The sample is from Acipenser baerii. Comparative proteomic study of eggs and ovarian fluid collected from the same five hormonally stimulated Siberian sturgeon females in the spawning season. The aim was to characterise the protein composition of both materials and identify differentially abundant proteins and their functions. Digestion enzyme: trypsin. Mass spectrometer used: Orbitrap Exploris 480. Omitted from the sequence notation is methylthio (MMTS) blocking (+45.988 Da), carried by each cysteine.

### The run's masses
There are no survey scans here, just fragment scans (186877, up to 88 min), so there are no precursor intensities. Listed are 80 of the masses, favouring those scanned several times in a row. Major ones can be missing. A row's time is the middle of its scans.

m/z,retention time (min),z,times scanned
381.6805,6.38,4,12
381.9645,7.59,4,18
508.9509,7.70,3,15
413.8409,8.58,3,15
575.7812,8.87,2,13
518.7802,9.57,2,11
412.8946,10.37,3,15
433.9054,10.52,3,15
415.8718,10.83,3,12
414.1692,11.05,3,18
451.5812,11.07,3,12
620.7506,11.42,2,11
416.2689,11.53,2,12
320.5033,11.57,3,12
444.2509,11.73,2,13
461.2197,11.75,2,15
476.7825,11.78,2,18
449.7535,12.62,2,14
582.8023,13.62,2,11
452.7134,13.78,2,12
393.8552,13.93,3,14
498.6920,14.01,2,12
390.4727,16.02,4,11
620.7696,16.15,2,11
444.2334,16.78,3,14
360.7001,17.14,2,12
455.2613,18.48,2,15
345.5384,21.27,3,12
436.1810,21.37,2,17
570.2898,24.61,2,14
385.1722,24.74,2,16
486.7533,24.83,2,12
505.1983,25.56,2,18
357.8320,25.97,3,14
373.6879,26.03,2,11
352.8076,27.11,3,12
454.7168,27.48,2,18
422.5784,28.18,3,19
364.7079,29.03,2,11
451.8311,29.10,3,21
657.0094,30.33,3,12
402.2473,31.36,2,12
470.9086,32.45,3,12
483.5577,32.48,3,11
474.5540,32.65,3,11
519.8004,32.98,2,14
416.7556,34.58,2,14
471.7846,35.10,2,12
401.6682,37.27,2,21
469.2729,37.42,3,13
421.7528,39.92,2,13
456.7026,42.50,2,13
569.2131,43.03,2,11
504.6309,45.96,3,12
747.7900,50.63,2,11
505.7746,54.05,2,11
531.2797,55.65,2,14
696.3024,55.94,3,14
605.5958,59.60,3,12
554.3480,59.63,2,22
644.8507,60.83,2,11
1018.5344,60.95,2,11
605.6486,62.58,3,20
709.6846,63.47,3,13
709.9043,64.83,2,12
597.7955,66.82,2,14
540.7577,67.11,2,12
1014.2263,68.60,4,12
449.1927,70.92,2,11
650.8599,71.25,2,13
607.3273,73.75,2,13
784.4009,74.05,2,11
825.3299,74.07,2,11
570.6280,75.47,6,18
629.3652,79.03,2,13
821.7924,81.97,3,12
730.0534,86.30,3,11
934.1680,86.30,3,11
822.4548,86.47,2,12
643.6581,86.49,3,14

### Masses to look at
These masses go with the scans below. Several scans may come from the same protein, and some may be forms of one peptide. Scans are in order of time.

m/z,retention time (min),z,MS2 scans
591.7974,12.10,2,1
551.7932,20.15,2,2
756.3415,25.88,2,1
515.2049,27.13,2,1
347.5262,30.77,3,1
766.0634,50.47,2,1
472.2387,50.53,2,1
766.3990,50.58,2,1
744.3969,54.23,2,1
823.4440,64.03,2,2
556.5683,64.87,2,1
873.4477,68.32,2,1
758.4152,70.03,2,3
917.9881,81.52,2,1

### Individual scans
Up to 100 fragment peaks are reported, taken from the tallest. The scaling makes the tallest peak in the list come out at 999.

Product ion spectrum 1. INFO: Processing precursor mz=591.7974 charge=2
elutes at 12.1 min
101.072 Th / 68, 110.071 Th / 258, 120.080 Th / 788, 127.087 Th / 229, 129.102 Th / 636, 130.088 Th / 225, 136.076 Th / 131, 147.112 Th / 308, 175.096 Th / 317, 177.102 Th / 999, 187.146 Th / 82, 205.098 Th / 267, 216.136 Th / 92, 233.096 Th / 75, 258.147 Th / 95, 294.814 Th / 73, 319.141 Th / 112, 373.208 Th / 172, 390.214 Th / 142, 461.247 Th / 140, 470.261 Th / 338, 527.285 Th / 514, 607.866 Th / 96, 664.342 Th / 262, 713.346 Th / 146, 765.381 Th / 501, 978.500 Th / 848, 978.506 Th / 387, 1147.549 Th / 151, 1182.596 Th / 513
Sequence: GFGGVTHGPPEK
Confidence: 99%
Protein: Very long-chain specific acyl-CoA dehydrogenase, mitochondrial (ACADVL, A0AAD8CLM6, Acipenser oxyrinchus)
Fragment ions: a2 (177.102), y10 (978.500), immonium F (120.080), y1-18 (129.102), y5 (527.285), parent (1182.596), y7 (765.381), y4 (470.261), y1 (147.112), b2 (205.098), y6 (664.342), immonium H (110.071), y1-17 (130.088), y3 (373.208), b8 (713.346), y9^2+ (461.247), b4 (319.141), y2-18 (258.147)

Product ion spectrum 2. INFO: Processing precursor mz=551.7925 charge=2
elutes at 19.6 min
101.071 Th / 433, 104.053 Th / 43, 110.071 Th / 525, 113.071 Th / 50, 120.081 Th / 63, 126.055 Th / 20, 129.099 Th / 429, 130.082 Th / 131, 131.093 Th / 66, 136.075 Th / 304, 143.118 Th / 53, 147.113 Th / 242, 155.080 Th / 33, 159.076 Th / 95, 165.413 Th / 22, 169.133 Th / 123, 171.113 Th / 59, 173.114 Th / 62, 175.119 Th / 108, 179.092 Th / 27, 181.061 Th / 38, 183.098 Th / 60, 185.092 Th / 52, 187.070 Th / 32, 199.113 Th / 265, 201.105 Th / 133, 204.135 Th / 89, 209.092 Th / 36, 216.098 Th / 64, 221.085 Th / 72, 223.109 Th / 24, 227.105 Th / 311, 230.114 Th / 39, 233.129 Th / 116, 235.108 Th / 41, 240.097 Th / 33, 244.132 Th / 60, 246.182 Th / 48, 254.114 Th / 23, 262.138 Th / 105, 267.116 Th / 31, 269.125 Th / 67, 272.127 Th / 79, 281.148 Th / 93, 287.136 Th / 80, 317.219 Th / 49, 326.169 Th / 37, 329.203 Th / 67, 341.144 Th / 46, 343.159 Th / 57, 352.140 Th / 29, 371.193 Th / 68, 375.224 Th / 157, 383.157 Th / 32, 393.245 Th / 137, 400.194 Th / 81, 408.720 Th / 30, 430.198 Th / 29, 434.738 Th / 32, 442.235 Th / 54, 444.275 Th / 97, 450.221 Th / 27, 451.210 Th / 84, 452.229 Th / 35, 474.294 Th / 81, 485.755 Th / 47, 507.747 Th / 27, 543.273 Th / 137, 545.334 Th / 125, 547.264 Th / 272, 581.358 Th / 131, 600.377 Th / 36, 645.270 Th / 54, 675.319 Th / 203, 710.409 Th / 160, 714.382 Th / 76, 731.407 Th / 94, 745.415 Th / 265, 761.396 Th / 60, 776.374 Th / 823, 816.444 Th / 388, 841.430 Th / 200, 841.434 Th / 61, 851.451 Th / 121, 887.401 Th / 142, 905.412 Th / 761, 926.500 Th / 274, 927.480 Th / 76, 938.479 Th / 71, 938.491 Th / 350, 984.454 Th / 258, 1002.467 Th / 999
Sequence: ASQAAEAVLDK
Confidence: 99%
Protein: Very long-chain specific acyl-CoA dehydrogenase, mitochondrial (ACADVL, A0AAD8CLM6, Acipenser oxyrinchus)
Fragment ions: immonium Q (101.071), y8 (816.444), y9-18 (926.500), y7 (745.415), y1 (147.113), y3 (375.224), parent-17^2+ (543.273), y5 (545.334), y2 (262.138), b2 (159.076), y4 (474.294), b3 (287.136), y9-17 (927.480), b3-18 (269.125), b9 (841.434), y2-18 (244.132), b4-17 (341.144), y8^2+ (408.720)

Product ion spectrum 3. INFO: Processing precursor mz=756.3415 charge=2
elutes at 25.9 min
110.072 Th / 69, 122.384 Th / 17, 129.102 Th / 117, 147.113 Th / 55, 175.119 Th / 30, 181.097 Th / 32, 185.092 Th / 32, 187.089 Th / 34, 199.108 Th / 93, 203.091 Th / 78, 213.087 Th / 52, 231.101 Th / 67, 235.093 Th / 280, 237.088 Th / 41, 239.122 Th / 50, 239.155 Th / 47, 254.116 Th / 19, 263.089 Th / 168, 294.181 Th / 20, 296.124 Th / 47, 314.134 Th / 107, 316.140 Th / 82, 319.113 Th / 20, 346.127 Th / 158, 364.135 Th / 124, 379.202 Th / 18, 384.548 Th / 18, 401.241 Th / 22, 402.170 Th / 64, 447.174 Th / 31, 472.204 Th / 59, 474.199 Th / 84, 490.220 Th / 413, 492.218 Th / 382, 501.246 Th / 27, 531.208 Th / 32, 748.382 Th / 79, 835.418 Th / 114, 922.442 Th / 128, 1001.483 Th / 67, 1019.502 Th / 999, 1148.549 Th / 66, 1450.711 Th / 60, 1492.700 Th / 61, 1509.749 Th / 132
Sequence: CLTEPSSGSDAASIK
Confidence: 99%
Protein: Very long-chain specific acyl-CoA dehydrogenase, mitochondrial (ACADVL, A0AAD8CLM6, Acipenser oxyrinchus)
Fragment ions: y11 (1019.502), a2 (235.093), b2 (263.089), b3-18 (346.127), y10 (922.442), b3 (364.135), y1-18 (129.102), y9 (835.418), int(EPS) (314.134), y8 (748.382), y11-18 (1001.483), y12 (1148.549), y1 (147.113), int(EPS-18) (296.124), int(PSSGSD) (531.208), int(PS) (185.092), y11-18^2+ (501.246), y4-17 (401.241)

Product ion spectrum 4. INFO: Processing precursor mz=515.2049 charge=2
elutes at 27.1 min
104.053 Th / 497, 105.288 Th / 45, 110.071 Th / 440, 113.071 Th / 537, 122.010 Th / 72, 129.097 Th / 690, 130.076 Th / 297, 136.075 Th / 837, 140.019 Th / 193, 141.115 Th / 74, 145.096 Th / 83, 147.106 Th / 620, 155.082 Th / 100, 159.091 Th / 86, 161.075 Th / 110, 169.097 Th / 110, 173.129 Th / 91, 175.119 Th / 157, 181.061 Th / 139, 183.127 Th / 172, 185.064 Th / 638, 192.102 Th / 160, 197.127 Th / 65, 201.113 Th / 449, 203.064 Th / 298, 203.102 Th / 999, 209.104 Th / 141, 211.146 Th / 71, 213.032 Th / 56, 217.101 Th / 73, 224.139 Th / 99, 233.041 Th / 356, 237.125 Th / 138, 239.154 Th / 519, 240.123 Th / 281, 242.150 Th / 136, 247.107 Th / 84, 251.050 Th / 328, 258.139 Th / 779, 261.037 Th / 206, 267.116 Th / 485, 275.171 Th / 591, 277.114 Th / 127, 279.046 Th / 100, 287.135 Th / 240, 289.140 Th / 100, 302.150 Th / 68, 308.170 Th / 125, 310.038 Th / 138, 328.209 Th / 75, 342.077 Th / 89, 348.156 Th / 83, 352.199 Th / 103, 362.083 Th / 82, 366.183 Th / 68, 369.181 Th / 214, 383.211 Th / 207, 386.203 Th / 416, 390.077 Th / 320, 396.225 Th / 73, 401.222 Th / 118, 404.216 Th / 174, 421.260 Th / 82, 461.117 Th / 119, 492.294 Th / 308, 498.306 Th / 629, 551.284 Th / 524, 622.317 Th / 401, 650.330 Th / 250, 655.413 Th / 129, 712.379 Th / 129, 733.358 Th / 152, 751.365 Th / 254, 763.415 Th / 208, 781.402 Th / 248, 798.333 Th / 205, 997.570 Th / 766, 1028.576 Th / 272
Sequence: ECEAFEQK
Confidence: 99%
Protein: Glucosamine-6-phosphate isomerase (EOD39_11734, A0A662YS34, Acipenser ruthenus)
Fragment ions: y2 (275.171), y4 (551.284), y3-18 (386.203), y5 (622.317), a2 (251.050), b3-18 (390.077), y6 (751.365), b2-18 (261.037), y3 (404.216), y6-18 (733.358), b4-18 (461.117), b2 (279.046)

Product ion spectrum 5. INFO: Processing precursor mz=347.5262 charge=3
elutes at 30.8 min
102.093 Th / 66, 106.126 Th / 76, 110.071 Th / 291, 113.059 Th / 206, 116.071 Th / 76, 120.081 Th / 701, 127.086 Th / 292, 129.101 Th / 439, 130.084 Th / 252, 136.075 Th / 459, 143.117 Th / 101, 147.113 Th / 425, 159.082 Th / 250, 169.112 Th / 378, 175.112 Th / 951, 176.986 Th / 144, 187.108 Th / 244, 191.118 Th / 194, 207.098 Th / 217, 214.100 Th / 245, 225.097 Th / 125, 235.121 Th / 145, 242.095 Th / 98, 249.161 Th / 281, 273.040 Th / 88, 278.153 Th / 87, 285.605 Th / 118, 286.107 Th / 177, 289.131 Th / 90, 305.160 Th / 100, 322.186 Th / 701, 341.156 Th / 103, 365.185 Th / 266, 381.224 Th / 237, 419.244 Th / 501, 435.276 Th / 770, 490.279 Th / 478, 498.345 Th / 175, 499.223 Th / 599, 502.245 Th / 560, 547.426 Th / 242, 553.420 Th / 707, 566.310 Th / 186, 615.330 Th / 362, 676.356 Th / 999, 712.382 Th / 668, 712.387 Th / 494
Sequence: LVDPLHSMK via the M+1 peak
Confidence: 99%
Protein: Glucosamine-6-phosphate isomerase (EOD39_11734, A0A662YS34, Acipenser ruthenus)
Fragment ions: y6 (712.382), y4 (502.245), y1-18 (129.101), y1 (147.113), y5 (615.330), immonium H (110.071), y3 (365.185), y2 (278.153)

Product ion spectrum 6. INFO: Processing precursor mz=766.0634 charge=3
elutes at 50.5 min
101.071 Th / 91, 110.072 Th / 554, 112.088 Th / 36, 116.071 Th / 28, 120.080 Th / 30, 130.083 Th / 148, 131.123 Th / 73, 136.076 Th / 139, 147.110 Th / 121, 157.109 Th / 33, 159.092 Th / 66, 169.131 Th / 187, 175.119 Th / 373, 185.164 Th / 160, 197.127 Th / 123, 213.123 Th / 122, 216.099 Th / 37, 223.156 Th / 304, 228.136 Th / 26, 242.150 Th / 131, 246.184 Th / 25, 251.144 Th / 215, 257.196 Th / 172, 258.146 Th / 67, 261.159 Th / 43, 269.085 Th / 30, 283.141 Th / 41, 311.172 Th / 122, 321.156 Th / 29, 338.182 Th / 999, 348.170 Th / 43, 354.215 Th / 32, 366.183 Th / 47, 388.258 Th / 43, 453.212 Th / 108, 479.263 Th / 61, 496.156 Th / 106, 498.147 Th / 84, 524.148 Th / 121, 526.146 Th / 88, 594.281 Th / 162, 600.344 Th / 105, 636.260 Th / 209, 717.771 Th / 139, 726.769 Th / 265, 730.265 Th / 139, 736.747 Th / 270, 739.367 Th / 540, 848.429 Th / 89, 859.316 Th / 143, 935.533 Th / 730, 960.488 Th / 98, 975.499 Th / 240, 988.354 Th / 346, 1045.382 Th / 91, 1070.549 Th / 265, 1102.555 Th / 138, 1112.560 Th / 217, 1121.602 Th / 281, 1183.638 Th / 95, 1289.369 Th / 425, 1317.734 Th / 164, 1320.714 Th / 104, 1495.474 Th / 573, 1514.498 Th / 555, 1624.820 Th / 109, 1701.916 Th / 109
Sequence: HIDIDPANVHILDGNAPDLQK via the M+1 peak
Confidence: 99%
Protein: Glucosamine-6-phosphate isomerase (EOD39_11734, A0A662YS34, Acipenser ruthenus)
Fragment ions: a3 (338.182), immonium H (110.072), a2 (223.156), y10 (1070.549), b9 (975.499), b10 (1112.560), b5 (594.281), y1 (147.110), b15 (1624.820), y16 (1701.916), y5 (600.344), y12 (1320.714), y11 (1183.638), immonium Q (101.071), b16^2+ (848.429), y2-17 (258.146), b4 (479.263), b3 (366.183), y3 (388.258), b3-18 (348.170), int(PAN) (283.141)

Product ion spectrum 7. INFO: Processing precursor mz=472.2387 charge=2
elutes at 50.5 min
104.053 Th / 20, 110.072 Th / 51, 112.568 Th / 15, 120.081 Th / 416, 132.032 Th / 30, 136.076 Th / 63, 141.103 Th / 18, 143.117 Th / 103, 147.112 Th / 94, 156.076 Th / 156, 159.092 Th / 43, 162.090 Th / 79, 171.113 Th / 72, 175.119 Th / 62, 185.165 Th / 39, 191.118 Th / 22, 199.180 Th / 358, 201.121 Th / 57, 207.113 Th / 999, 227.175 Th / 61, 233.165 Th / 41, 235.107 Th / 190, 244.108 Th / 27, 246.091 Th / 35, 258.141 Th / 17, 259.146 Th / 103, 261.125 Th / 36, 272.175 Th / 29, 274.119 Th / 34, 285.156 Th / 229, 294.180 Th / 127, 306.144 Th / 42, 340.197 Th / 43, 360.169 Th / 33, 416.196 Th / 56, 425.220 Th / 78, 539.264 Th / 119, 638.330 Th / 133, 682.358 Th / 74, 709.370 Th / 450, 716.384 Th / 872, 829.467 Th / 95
Sequence: SFAVNMFK
Confidence: 99%
Protein: Very long-chain specific acyl-CoA dehydrogenase, mitochondrial (ACADVL, A0AAD8CLM6, Acipenser oxyrinchus)
Fragment ions: a2 (207.113), y6 (709.370), immonium F (120.081), int(AVN) (285.156), b2 (235.107), y5 (638.330), y2 (294.180), y4 (539.264), int(AV-28) (143.117), y1 (147.112), y3 (425.220), int(AV) (171.113), int(AVNM) (416.196), b3 (306.144), int(NM) (246.091), immonium M (104.053)

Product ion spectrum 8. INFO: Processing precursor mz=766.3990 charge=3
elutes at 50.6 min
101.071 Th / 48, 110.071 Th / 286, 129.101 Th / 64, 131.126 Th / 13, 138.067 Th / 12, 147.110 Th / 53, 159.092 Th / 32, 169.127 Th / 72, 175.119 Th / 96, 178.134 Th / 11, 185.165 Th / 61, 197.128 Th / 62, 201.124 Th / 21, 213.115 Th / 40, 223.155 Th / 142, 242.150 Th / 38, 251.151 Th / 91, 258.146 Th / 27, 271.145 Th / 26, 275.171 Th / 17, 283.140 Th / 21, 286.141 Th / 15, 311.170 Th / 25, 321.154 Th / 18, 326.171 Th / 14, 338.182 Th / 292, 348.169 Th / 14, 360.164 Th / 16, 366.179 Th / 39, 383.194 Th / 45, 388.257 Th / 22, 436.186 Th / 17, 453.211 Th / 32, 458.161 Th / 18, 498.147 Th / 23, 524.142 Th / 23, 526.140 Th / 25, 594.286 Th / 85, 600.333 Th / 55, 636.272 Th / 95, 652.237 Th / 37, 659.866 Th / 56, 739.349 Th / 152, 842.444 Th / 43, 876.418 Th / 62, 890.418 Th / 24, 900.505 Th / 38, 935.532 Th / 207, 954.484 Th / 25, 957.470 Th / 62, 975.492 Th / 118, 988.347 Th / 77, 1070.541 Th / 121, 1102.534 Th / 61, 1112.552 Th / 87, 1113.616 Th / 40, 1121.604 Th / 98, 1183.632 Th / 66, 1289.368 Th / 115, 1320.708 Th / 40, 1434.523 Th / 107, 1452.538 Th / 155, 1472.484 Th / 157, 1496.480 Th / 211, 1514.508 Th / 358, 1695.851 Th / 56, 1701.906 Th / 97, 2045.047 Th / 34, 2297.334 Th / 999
Sequence: HIDIDPANVHILDGNAPDLQK via the M+2 peak
Confidence: 99%
Protein: Glucosamine-6-phosphate isomerase (EOD39_11734, A0A662YS34, Acipenser ruthenus)
Fragment ions: a3 (338.182), immonium H (110.071), a2 (223.155), y10 (1070.541), b9 (975.492), y16 (1701.906), b2 (251.151), b10 (1112.552), b5 (594.286), y11 (1183.632), b8 (876.418), y9 (957.470), b16 (1695.851), y5 (600.333), y1 (147.110), immonium Q (101.071), y8 (842.444), y12 (1320.708), b3 (366.179), y19 (2045.047), y2-17 (258.146), b18^2+ (954.484), y3 (388.257), int(PAN) (283.140), y2 (275.171), int(LDG) (286.141), b3-18 (348.169), int(IDP) (326.171)

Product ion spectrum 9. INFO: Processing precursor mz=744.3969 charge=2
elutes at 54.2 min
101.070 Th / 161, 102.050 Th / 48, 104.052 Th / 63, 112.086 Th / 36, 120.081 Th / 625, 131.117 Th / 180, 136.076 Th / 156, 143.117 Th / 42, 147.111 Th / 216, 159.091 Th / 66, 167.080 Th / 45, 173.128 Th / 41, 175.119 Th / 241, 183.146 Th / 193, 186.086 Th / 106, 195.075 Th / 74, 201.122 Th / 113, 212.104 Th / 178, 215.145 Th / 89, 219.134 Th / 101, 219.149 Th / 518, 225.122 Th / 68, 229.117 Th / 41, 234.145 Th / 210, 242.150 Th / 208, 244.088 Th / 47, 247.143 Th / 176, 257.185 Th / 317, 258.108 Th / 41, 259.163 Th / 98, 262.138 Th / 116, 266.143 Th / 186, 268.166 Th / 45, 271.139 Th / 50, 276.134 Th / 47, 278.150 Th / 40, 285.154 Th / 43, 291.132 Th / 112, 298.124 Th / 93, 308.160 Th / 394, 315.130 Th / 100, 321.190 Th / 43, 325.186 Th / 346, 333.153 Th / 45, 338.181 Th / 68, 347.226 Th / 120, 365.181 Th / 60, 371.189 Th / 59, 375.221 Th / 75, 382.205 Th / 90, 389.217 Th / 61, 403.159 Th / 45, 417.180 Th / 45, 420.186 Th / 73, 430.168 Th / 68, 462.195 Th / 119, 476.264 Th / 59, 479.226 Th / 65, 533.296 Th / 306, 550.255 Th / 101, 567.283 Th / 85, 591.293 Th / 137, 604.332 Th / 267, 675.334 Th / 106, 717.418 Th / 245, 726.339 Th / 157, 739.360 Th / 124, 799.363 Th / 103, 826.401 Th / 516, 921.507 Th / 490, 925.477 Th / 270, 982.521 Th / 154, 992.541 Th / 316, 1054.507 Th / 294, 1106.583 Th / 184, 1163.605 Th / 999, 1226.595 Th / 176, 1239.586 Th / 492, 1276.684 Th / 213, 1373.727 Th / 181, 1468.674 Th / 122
Sequence: NPIGNAGFLAGEISK
Confidence: 99%
Protein: Very long-chain specific acyl-CoA dehydrogenase, mitochondrial (ACADVL, A0AAD8CLM6, Acipenser oxyrinchus)
Fragment ions: y12 (1163.605), immonium F (120.081), y9 (921.507), b3-17 (308.160), b3 (325.186), y10 (992.541), y5 (533.296), y6 (604.332), y7 (717.418), y1 (147.111), y13 (1276.684), y2 (234.145), int(LAG) (242.150), y11 (1106.583), y14 (1373.727), b2 (212.104), y3 (347.226), int(IS) (201.122), int(NA) (186.086), b6-17 (550.255), b4 (382.205), b6 (567.283), b2-17 (195.075), b5-17 (479.226), int(AGFL) (389.217), b4-17 (365.181), y4 (476.264), int(AGF) (276.134), int(PIG) (268.166), int(IGN) (285.154), int(IS-28) (173.128), int(AGE) (258.108)

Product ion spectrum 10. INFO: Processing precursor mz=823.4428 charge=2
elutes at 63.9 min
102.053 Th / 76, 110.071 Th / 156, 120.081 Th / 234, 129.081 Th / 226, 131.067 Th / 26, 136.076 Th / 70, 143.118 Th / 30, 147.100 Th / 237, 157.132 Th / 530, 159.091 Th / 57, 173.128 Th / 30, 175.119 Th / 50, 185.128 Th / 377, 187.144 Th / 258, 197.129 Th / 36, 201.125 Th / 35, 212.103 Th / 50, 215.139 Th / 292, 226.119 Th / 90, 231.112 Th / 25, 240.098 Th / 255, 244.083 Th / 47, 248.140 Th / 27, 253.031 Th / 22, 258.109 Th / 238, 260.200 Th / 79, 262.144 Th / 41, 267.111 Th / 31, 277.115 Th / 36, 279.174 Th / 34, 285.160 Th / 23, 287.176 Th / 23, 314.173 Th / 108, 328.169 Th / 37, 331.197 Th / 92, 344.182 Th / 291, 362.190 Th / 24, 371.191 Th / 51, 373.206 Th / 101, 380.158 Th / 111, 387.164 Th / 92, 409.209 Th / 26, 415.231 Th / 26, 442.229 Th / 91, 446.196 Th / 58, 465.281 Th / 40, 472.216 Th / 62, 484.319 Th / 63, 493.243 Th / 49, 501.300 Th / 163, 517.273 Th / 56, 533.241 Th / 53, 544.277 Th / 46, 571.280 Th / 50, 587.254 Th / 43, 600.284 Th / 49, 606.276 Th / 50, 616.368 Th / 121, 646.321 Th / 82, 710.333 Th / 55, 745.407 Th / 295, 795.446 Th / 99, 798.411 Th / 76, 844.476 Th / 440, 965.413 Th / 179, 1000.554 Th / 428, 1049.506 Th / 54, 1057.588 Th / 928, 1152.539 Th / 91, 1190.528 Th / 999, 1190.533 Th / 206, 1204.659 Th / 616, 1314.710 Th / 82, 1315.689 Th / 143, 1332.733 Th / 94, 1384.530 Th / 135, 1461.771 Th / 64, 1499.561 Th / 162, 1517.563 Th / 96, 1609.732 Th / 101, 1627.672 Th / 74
Sequence: AIEQFGGVVEDQLLK
Confidence: 99%
Protein: Very long-chain specific acyl-CoA dehydrogenase, mitochondrial (ACADVL, A0AAD8CLM6, Acipenser oxyrinchus)
Fragment ions: y10 (1057.588), y11 (1204.659), a2 (157.132), y7 (844.476), y9 (1000.554), b2 (185.128), y6 (745.407), int(EQ-18) (240.098), int(EQ) (258.109), immonium F (120.081), y12-17 (1315.689), y5 (616.368), b3 (314.173), y12 (1332.733), b4 (442.229), b6 (646.321), y12-18 (1314.710), y2 (260.200), y13 (1461.771), y4-17 (484.319), int(IEQ) (371.191), b5-18 (571.280)

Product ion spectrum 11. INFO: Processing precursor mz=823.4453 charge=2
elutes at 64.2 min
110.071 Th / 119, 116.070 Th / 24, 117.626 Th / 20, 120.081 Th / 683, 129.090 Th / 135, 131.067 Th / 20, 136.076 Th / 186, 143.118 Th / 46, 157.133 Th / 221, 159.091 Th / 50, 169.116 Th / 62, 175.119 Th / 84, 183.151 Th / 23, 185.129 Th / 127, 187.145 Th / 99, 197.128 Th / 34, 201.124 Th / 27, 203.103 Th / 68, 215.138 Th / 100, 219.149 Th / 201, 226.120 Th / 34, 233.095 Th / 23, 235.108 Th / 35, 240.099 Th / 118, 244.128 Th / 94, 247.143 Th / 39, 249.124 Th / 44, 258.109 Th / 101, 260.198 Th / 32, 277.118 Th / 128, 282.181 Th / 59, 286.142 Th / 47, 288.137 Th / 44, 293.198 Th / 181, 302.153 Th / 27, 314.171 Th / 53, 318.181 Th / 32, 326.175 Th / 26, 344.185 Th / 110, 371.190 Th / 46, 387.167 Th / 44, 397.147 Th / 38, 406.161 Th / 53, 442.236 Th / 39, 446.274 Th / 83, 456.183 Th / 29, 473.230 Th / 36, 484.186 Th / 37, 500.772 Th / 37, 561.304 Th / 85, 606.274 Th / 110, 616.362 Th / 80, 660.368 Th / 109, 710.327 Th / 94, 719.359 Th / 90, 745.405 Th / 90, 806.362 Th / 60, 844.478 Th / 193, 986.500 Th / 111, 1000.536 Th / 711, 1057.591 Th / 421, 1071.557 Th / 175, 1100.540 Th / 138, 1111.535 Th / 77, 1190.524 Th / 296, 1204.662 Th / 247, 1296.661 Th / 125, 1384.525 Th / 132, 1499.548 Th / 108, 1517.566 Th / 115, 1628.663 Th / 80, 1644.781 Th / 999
The same precursor as scan 10 and at about the same time. The peaks in common include scan 10's b3, b4, y2, y5, y6, y7, y10 and y11.
Sequence: AIEQFGGVVEDQLLK
Confidence: 99%
Protein: Very long-chain specific acyl-CoA dehydrogenase, mitochondrial (ACADVL, A0AAD8CLM6, Acipenser oxyrinchus)
Fragment ions: immonium F (120.081), y10 (1057.591), y11 (1204.662), a2 (157.133), y7 (844.478), b2 (185.129), y6 (745.405), y5 (616.362), b3 (314.171), int(IEQ) (371.190), b4 (442.236), y2 (260.198)

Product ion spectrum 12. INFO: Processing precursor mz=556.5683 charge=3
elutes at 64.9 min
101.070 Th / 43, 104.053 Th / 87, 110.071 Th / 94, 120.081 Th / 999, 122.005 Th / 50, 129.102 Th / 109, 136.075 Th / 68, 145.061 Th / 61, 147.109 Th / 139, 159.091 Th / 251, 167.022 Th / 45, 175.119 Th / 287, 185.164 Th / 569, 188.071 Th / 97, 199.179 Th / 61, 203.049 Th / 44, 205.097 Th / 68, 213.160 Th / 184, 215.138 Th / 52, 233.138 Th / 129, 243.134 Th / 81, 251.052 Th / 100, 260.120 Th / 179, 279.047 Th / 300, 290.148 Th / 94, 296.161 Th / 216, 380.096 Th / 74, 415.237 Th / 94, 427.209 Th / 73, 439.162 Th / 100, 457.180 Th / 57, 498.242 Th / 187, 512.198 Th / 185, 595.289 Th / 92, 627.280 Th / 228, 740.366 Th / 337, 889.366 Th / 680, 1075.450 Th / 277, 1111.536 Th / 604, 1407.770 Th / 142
Sequence: VLCETWCLEAHDR via the M+1 peak
Confidence: 99%
Protein: Very long-chain specific acyl-CoA dehydrogenase, mitochondrial (ACADVL, A0AAD8CLM6, Acipenser oxyrinchus)
Fragment ions: y7 (889.366), a2 (185.164), y6 (740.366), int(CE) (279.047), y1 (175.119), y8 (1075.450), immonium W (159.091), y5 (627.280), y4 (498.242), b2 (213.160), int(CE-28) (251.052), immonium H (110.071), y2 (290.148), int(LE) (243.134), int(CET) (380.096), y3 (427.209), y3-18^2+ (205.097), int(LE-28) (215.138)

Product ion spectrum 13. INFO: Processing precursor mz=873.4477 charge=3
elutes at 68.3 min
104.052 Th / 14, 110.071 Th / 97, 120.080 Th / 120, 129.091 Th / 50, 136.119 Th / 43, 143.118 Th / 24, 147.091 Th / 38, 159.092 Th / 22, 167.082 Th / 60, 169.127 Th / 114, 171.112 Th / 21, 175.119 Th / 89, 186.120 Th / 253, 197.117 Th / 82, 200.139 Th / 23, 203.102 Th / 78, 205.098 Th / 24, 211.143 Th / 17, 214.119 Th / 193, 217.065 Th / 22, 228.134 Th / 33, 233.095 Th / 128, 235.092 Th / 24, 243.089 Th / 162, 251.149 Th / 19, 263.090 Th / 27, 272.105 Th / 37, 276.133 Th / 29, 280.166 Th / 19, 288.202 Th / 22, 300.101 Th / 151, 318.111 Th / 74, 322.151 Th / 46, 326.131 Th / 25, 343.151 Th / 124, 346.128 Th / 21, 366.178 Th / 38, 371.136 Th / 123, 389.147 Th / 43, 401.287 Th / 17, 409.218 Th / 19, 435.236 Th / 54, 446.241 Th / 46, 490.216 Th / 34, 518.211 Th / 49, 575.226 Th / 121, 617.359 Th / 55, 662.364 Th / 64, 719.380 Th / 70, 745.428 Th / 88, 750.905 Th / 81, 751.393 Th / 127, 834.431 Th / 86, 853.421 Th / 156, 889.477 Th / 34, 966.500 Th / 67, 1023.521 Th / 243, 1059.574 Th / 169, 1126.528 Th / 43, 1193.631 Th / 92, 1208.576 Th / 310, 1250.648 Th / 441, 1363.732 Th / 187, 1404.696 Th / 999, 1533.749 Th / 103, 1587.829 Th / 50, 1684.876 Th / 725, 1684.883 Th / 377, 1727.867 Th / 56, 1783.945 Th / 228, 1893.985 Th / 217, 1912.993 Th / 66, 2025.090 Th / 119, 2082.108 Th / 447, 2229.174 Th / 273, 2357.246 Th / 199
Sequence: EMGAFGLQVPSHLGGLGLTNTQYAR via the M+1 peak
Confidence: 99%
Protein: Very long-chain specific acyl-CoA dehydrogenase, mitochondrial (ACADVL, A0AAD8CLM6, Acipenser oxyrinchus)
Fragment ions: y16 (1684.876), y20 (2082.108), y12 (1250.648), y21 (2229.174), y9 (1023.521), y17 (1783.945), y18-18 (1893.985), y23 (2357.246), y13 (1363.732), y7 (853.421), b3-18 (300.101), a2 (233.095), b4-18 (371.136), b6-18 (575.226), immonium F (120.080), y19 (2025.090), immonium H (110.071), y11 (1193.631), y1 (175.119), y16-17^2+ (834.431), y14^2+ (750.905), b3 (318.111), y8 (966.500), int(PSHL) (435.236), y15 (1587.829), b5-18 (518.211), int(PSH) (322.151), int(FGLQ) (446.241), b4 (389.147), int(QV) (228.134), int(GAF) (276.133), int(GL-28) (143.118), int(FG) (205.098), int(QV-28) (200.139), int(GL) (171.112), y3 (409.218), int(HL) (251.149), immonium M (104.052)

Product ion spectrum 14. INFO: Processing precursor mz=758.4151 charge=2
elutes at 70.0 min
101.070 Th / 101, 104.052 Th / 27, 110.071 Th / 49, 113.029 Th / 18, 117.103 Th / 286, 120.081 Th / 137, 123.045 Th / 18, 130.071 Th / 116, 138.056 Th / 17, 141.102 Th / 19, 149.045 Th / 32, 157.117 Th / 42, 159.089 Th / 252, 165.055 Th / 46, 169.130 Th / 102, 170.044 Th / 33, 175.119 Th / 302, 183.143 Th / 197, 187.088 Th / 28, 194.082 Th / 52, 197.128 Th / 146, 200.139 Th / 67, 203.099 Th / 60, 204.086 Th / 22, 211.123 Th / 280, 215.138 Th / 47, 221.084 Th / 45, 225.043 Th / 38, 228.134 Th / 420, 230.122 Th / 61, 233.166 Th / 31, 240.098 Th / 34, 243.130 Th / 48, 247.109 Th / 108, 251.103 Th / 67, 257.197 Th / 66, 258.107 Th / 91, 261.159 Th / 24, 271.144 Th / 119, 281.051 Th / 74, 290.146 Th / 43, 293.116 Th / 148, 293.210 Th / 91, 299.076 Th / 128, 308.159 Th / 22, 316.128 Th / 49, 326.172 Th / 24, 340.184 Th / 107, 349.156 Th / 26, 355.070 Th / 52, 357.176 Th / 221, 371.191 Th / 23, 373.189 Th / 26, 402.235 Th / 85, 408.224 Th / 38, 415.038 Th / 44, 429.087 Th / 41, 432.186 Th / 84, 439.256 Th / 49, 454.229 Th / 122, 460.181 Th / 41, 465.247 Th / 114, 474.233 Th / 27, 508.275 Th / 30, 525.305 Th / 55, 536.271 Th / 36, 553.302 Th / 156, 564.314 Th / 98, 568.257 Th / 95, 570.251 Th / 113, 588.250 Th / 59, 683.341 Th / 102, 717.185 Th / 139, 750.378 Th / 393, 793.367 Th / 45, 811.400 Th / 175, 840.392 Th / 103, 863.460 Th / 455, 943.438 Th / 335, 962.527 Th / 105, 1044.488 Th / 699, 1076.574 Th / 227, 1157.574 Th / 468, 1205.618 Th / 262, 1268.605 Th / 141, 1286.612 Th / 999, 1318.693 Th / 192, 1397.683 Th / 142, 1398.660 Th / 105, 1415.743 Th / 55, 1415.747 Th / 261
Sequence: VPLENVLGEVGGGFK via the M+1 peak
Confidence: 50%
Competing matches: VPIENVIGEVGGGFK via the M+1 peak 50%
The sequence fits with Ile and with Leu.
Protein: Very long-chain specific acyl-CoA dehydrogenase, mitochondrial (ACADVL, A0AAD8CLM6, Acipenser oxyrinchus)
Fragment ions under the best match: y9 (863.460), y8 (750.378), y12 (1205.618), y14 (1415.747), y11 (1076.574), int(LEN) (357.176), y13 (1318.693), b5 (553.302), b2 (197.128), immonium F (120.081), int(PLEN) (454.229), y5 (465.247), int(PLE) (340.184), y10 (962.527), y6 (564.314), a5 (525.305), b4 (439.256), y4 (408.224), b5-17 (536.271)

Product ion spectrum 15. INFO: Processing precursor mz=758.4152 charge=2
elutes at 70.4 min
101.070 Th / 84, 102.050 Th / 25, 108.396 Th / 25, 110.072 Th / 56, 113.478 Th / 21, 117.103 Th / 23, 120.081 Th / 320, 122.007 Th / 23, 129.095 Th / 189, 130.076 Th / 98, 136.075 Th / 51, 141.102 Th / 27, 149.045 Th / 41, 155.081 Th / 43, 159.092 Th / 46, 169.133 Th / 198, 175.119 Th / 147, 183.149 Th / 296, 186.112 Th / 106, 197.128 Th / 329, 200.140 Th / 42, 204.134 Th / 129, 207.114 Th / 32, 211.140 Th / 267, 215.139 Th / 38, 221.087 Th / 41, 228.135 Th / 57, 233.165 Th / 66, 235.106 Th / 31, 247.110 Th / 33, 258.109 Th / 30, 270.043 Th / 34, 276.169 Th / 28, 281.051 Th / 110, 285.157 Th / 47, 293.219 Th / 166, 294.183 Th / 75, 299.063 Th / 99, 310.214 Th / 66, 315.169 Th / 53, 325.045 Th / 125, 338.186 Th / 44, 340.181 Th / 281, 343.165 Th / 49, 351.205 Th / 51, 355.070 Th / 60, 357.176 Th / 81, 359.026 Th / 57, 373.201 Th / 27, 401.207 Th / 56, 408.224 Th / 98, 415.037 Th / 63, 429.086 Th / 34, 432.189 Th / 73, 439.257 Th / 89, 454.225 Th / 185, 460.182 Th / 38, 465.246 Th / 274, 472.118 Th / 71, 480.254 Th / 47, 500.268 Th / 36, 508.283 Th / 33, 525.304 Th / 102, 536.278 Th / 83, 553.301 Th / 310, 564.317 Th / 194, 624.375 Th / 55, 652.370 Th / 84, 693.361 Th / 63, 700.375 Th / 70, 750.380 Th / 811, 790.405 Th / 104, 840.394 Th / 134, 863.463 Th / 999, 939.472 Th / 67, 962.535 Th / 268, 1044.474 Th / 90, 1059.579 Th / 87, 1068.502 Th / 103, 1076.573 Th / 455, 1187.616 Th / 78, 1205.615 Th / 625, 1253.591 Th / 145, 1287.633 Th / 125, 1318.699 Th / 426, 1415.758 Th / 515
Sequence: VPLENVLGEVGGGFK via the M+1 peak
Confidence: 50%
Competing matches: VPIENVIGEVGGGFK via the M+1 peak 50%
The sequence fits with Ile and with Leu.
Protein: Very long-chain specific acyl-CoA dehydrogenase, mitochondrial (ACADVL, A0AAD8CLM6, Acipenser oxyrinchus)
Fragment ions under the best match: y9 (863.463), y8 (750.380), y12 (1205.615), y14 (1415.758), y11 (1076.573), y13 (1318.699), b2 (197.128), immonium F (120.081), b5 (553.301), y5 (465.246), y10 (962.535), a2 (169.133), y6 (564.317), a5 (525.304), y4 (408.224), b4 (439.257), b6 (652.370), b5-17 (536.278), int(LEN) (357.176), y12-18 (1187.616), y2 (294.183), b3 (310.214), y7 (693.361), a6 (624.375), y3 (351.205), int(ENV) (343.165), y2-18 (276.169)

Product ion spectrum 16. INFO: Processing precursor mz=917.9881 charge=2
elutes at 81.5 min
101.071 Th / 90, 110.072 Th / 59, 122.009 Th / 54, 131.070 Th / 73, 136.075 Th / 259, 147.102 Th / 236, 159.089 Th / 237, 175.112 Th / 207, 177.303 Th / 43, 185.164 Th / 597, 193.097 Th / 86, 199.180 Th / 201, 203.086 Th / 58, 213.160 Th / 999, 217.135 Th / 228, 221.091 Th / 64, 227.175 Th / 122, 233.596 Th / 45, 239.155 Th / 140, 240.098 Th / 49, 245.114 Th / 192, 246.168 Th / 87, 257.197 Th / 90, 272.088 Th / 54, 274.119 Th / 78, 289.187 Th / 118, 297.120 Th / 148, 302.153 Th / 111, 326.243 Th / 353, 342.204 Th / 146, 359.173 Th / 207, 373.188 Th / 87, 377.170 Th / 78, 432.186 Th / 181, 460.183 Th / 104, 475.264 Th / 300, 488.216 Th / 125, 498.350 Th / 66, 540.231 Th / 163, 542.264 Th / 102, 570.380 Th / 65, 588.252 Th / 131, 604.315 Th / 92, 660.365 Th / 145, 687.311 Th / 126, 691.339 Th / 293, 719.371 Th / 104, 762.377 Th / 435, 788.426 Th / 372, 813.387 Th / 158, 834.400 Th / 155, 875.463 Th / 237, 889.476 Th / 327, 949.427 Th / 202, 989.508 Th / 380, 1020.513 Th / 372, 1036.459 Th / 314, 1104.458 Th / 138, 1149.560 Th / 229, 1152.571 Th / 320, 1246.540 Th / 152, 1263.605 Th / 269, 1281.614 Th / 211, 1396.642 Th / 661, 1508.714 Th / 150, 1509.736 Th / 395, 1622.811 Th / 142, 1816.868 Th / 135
Sequence: LVILDEYNLASEWAAK
Confidence: 90%
Protein: Glucosamine-6-phosphate isomerase (EOD39_11734, A0A662YS34, Acipenser ruthenus)
Fragment ions: b2 (213.160), y12 (1396.642), a2 (185.164), y7 (762.377), y13 (1509.736), y9 (989.508), b3 (326.243), y10 (1152.571), y4 (475.264), y6 (691.339), y11-18 (1263.605), immonium Y (136.075), immonium W (159.089), y8 (875.463), y11 (1281.614), int(IL-28) (199.180), int(ILD) (342.204), y14 (1622.811), int(IL) (227.175), y3 (289.187), y5 (604.315)

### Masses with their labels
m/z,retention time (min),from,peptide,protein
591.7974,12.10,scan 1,GFGGVTHGPPEK,ACADVL
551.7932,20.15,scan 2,ASQAAEAVLDK,ACADVL
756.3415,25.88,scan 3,CLTEPSSGSDAASIK,ACADVL
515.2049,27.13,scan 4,ECEAFEQK,Glucosamine-6-phosphate isomerase (A0A662YS34)
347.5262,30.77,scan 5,LVDPLHSMK via the M+1 peak,Glucosamine-6-phosphate isomerase (A0A662YS34)
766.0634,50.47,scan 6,HIDIDPANVHILDGNAPDLQK via the M+1 peak,Glucosamine-6-phosphate isomerase (A0A662YS34)
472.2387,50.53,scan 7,SFAVNMFK,ACADVL
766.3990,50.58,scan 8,HIDIDPANVHILDGNAPDLQK via the M+2 peak,Glucosamine-6-phosphate isomerase (A0A662YS34)
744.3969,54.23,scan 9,NPIGNAGFLAGEISK,ACADVL
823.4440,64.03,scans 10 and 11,AIEQFGGVVEDQLLK,ACADVL
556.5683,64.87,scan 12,VLCETWCLEAHDR via the M+1 peak,ACADVL
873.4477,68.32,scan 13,EMGAFGLQVPSHLGGLGLTNTQYAR via the M+1 peak,ACADVL
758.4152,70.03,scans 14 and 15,VPLENVLGEVGGGFK via the M+1 peak (I or L uncertain),ACADVL
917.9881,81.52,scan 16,LVILDEYNLASEWAAK,Glucosamine-6-phosphate isomerase (A0A662YS34)

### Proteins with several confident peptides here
- Scans 1, 2, 3, 7, 9, 10, 11, 12, 13, 14 and 15: 9 peptides of Very long-chain specific acyl-CoA dehydrogenase, mitochondrial (ACADVL, A0AAD8CLM6, Acipenser oxyrinchus). These scans cover residues 42-52, 76-83, 142-166, 219-233, 291-302, 321-335, 497-511, 543-557 and 605-617 of its 658 residues.
- Scans 4, 5, 6, 8 and 16: 4 peptides of Glucosamine-6-phosphate isomerase (EOD39_11734, A0A662YS34, Acipenser ruthenus). These scans cover residues 3-18, 96-124 and 265-273 of its 277 residues.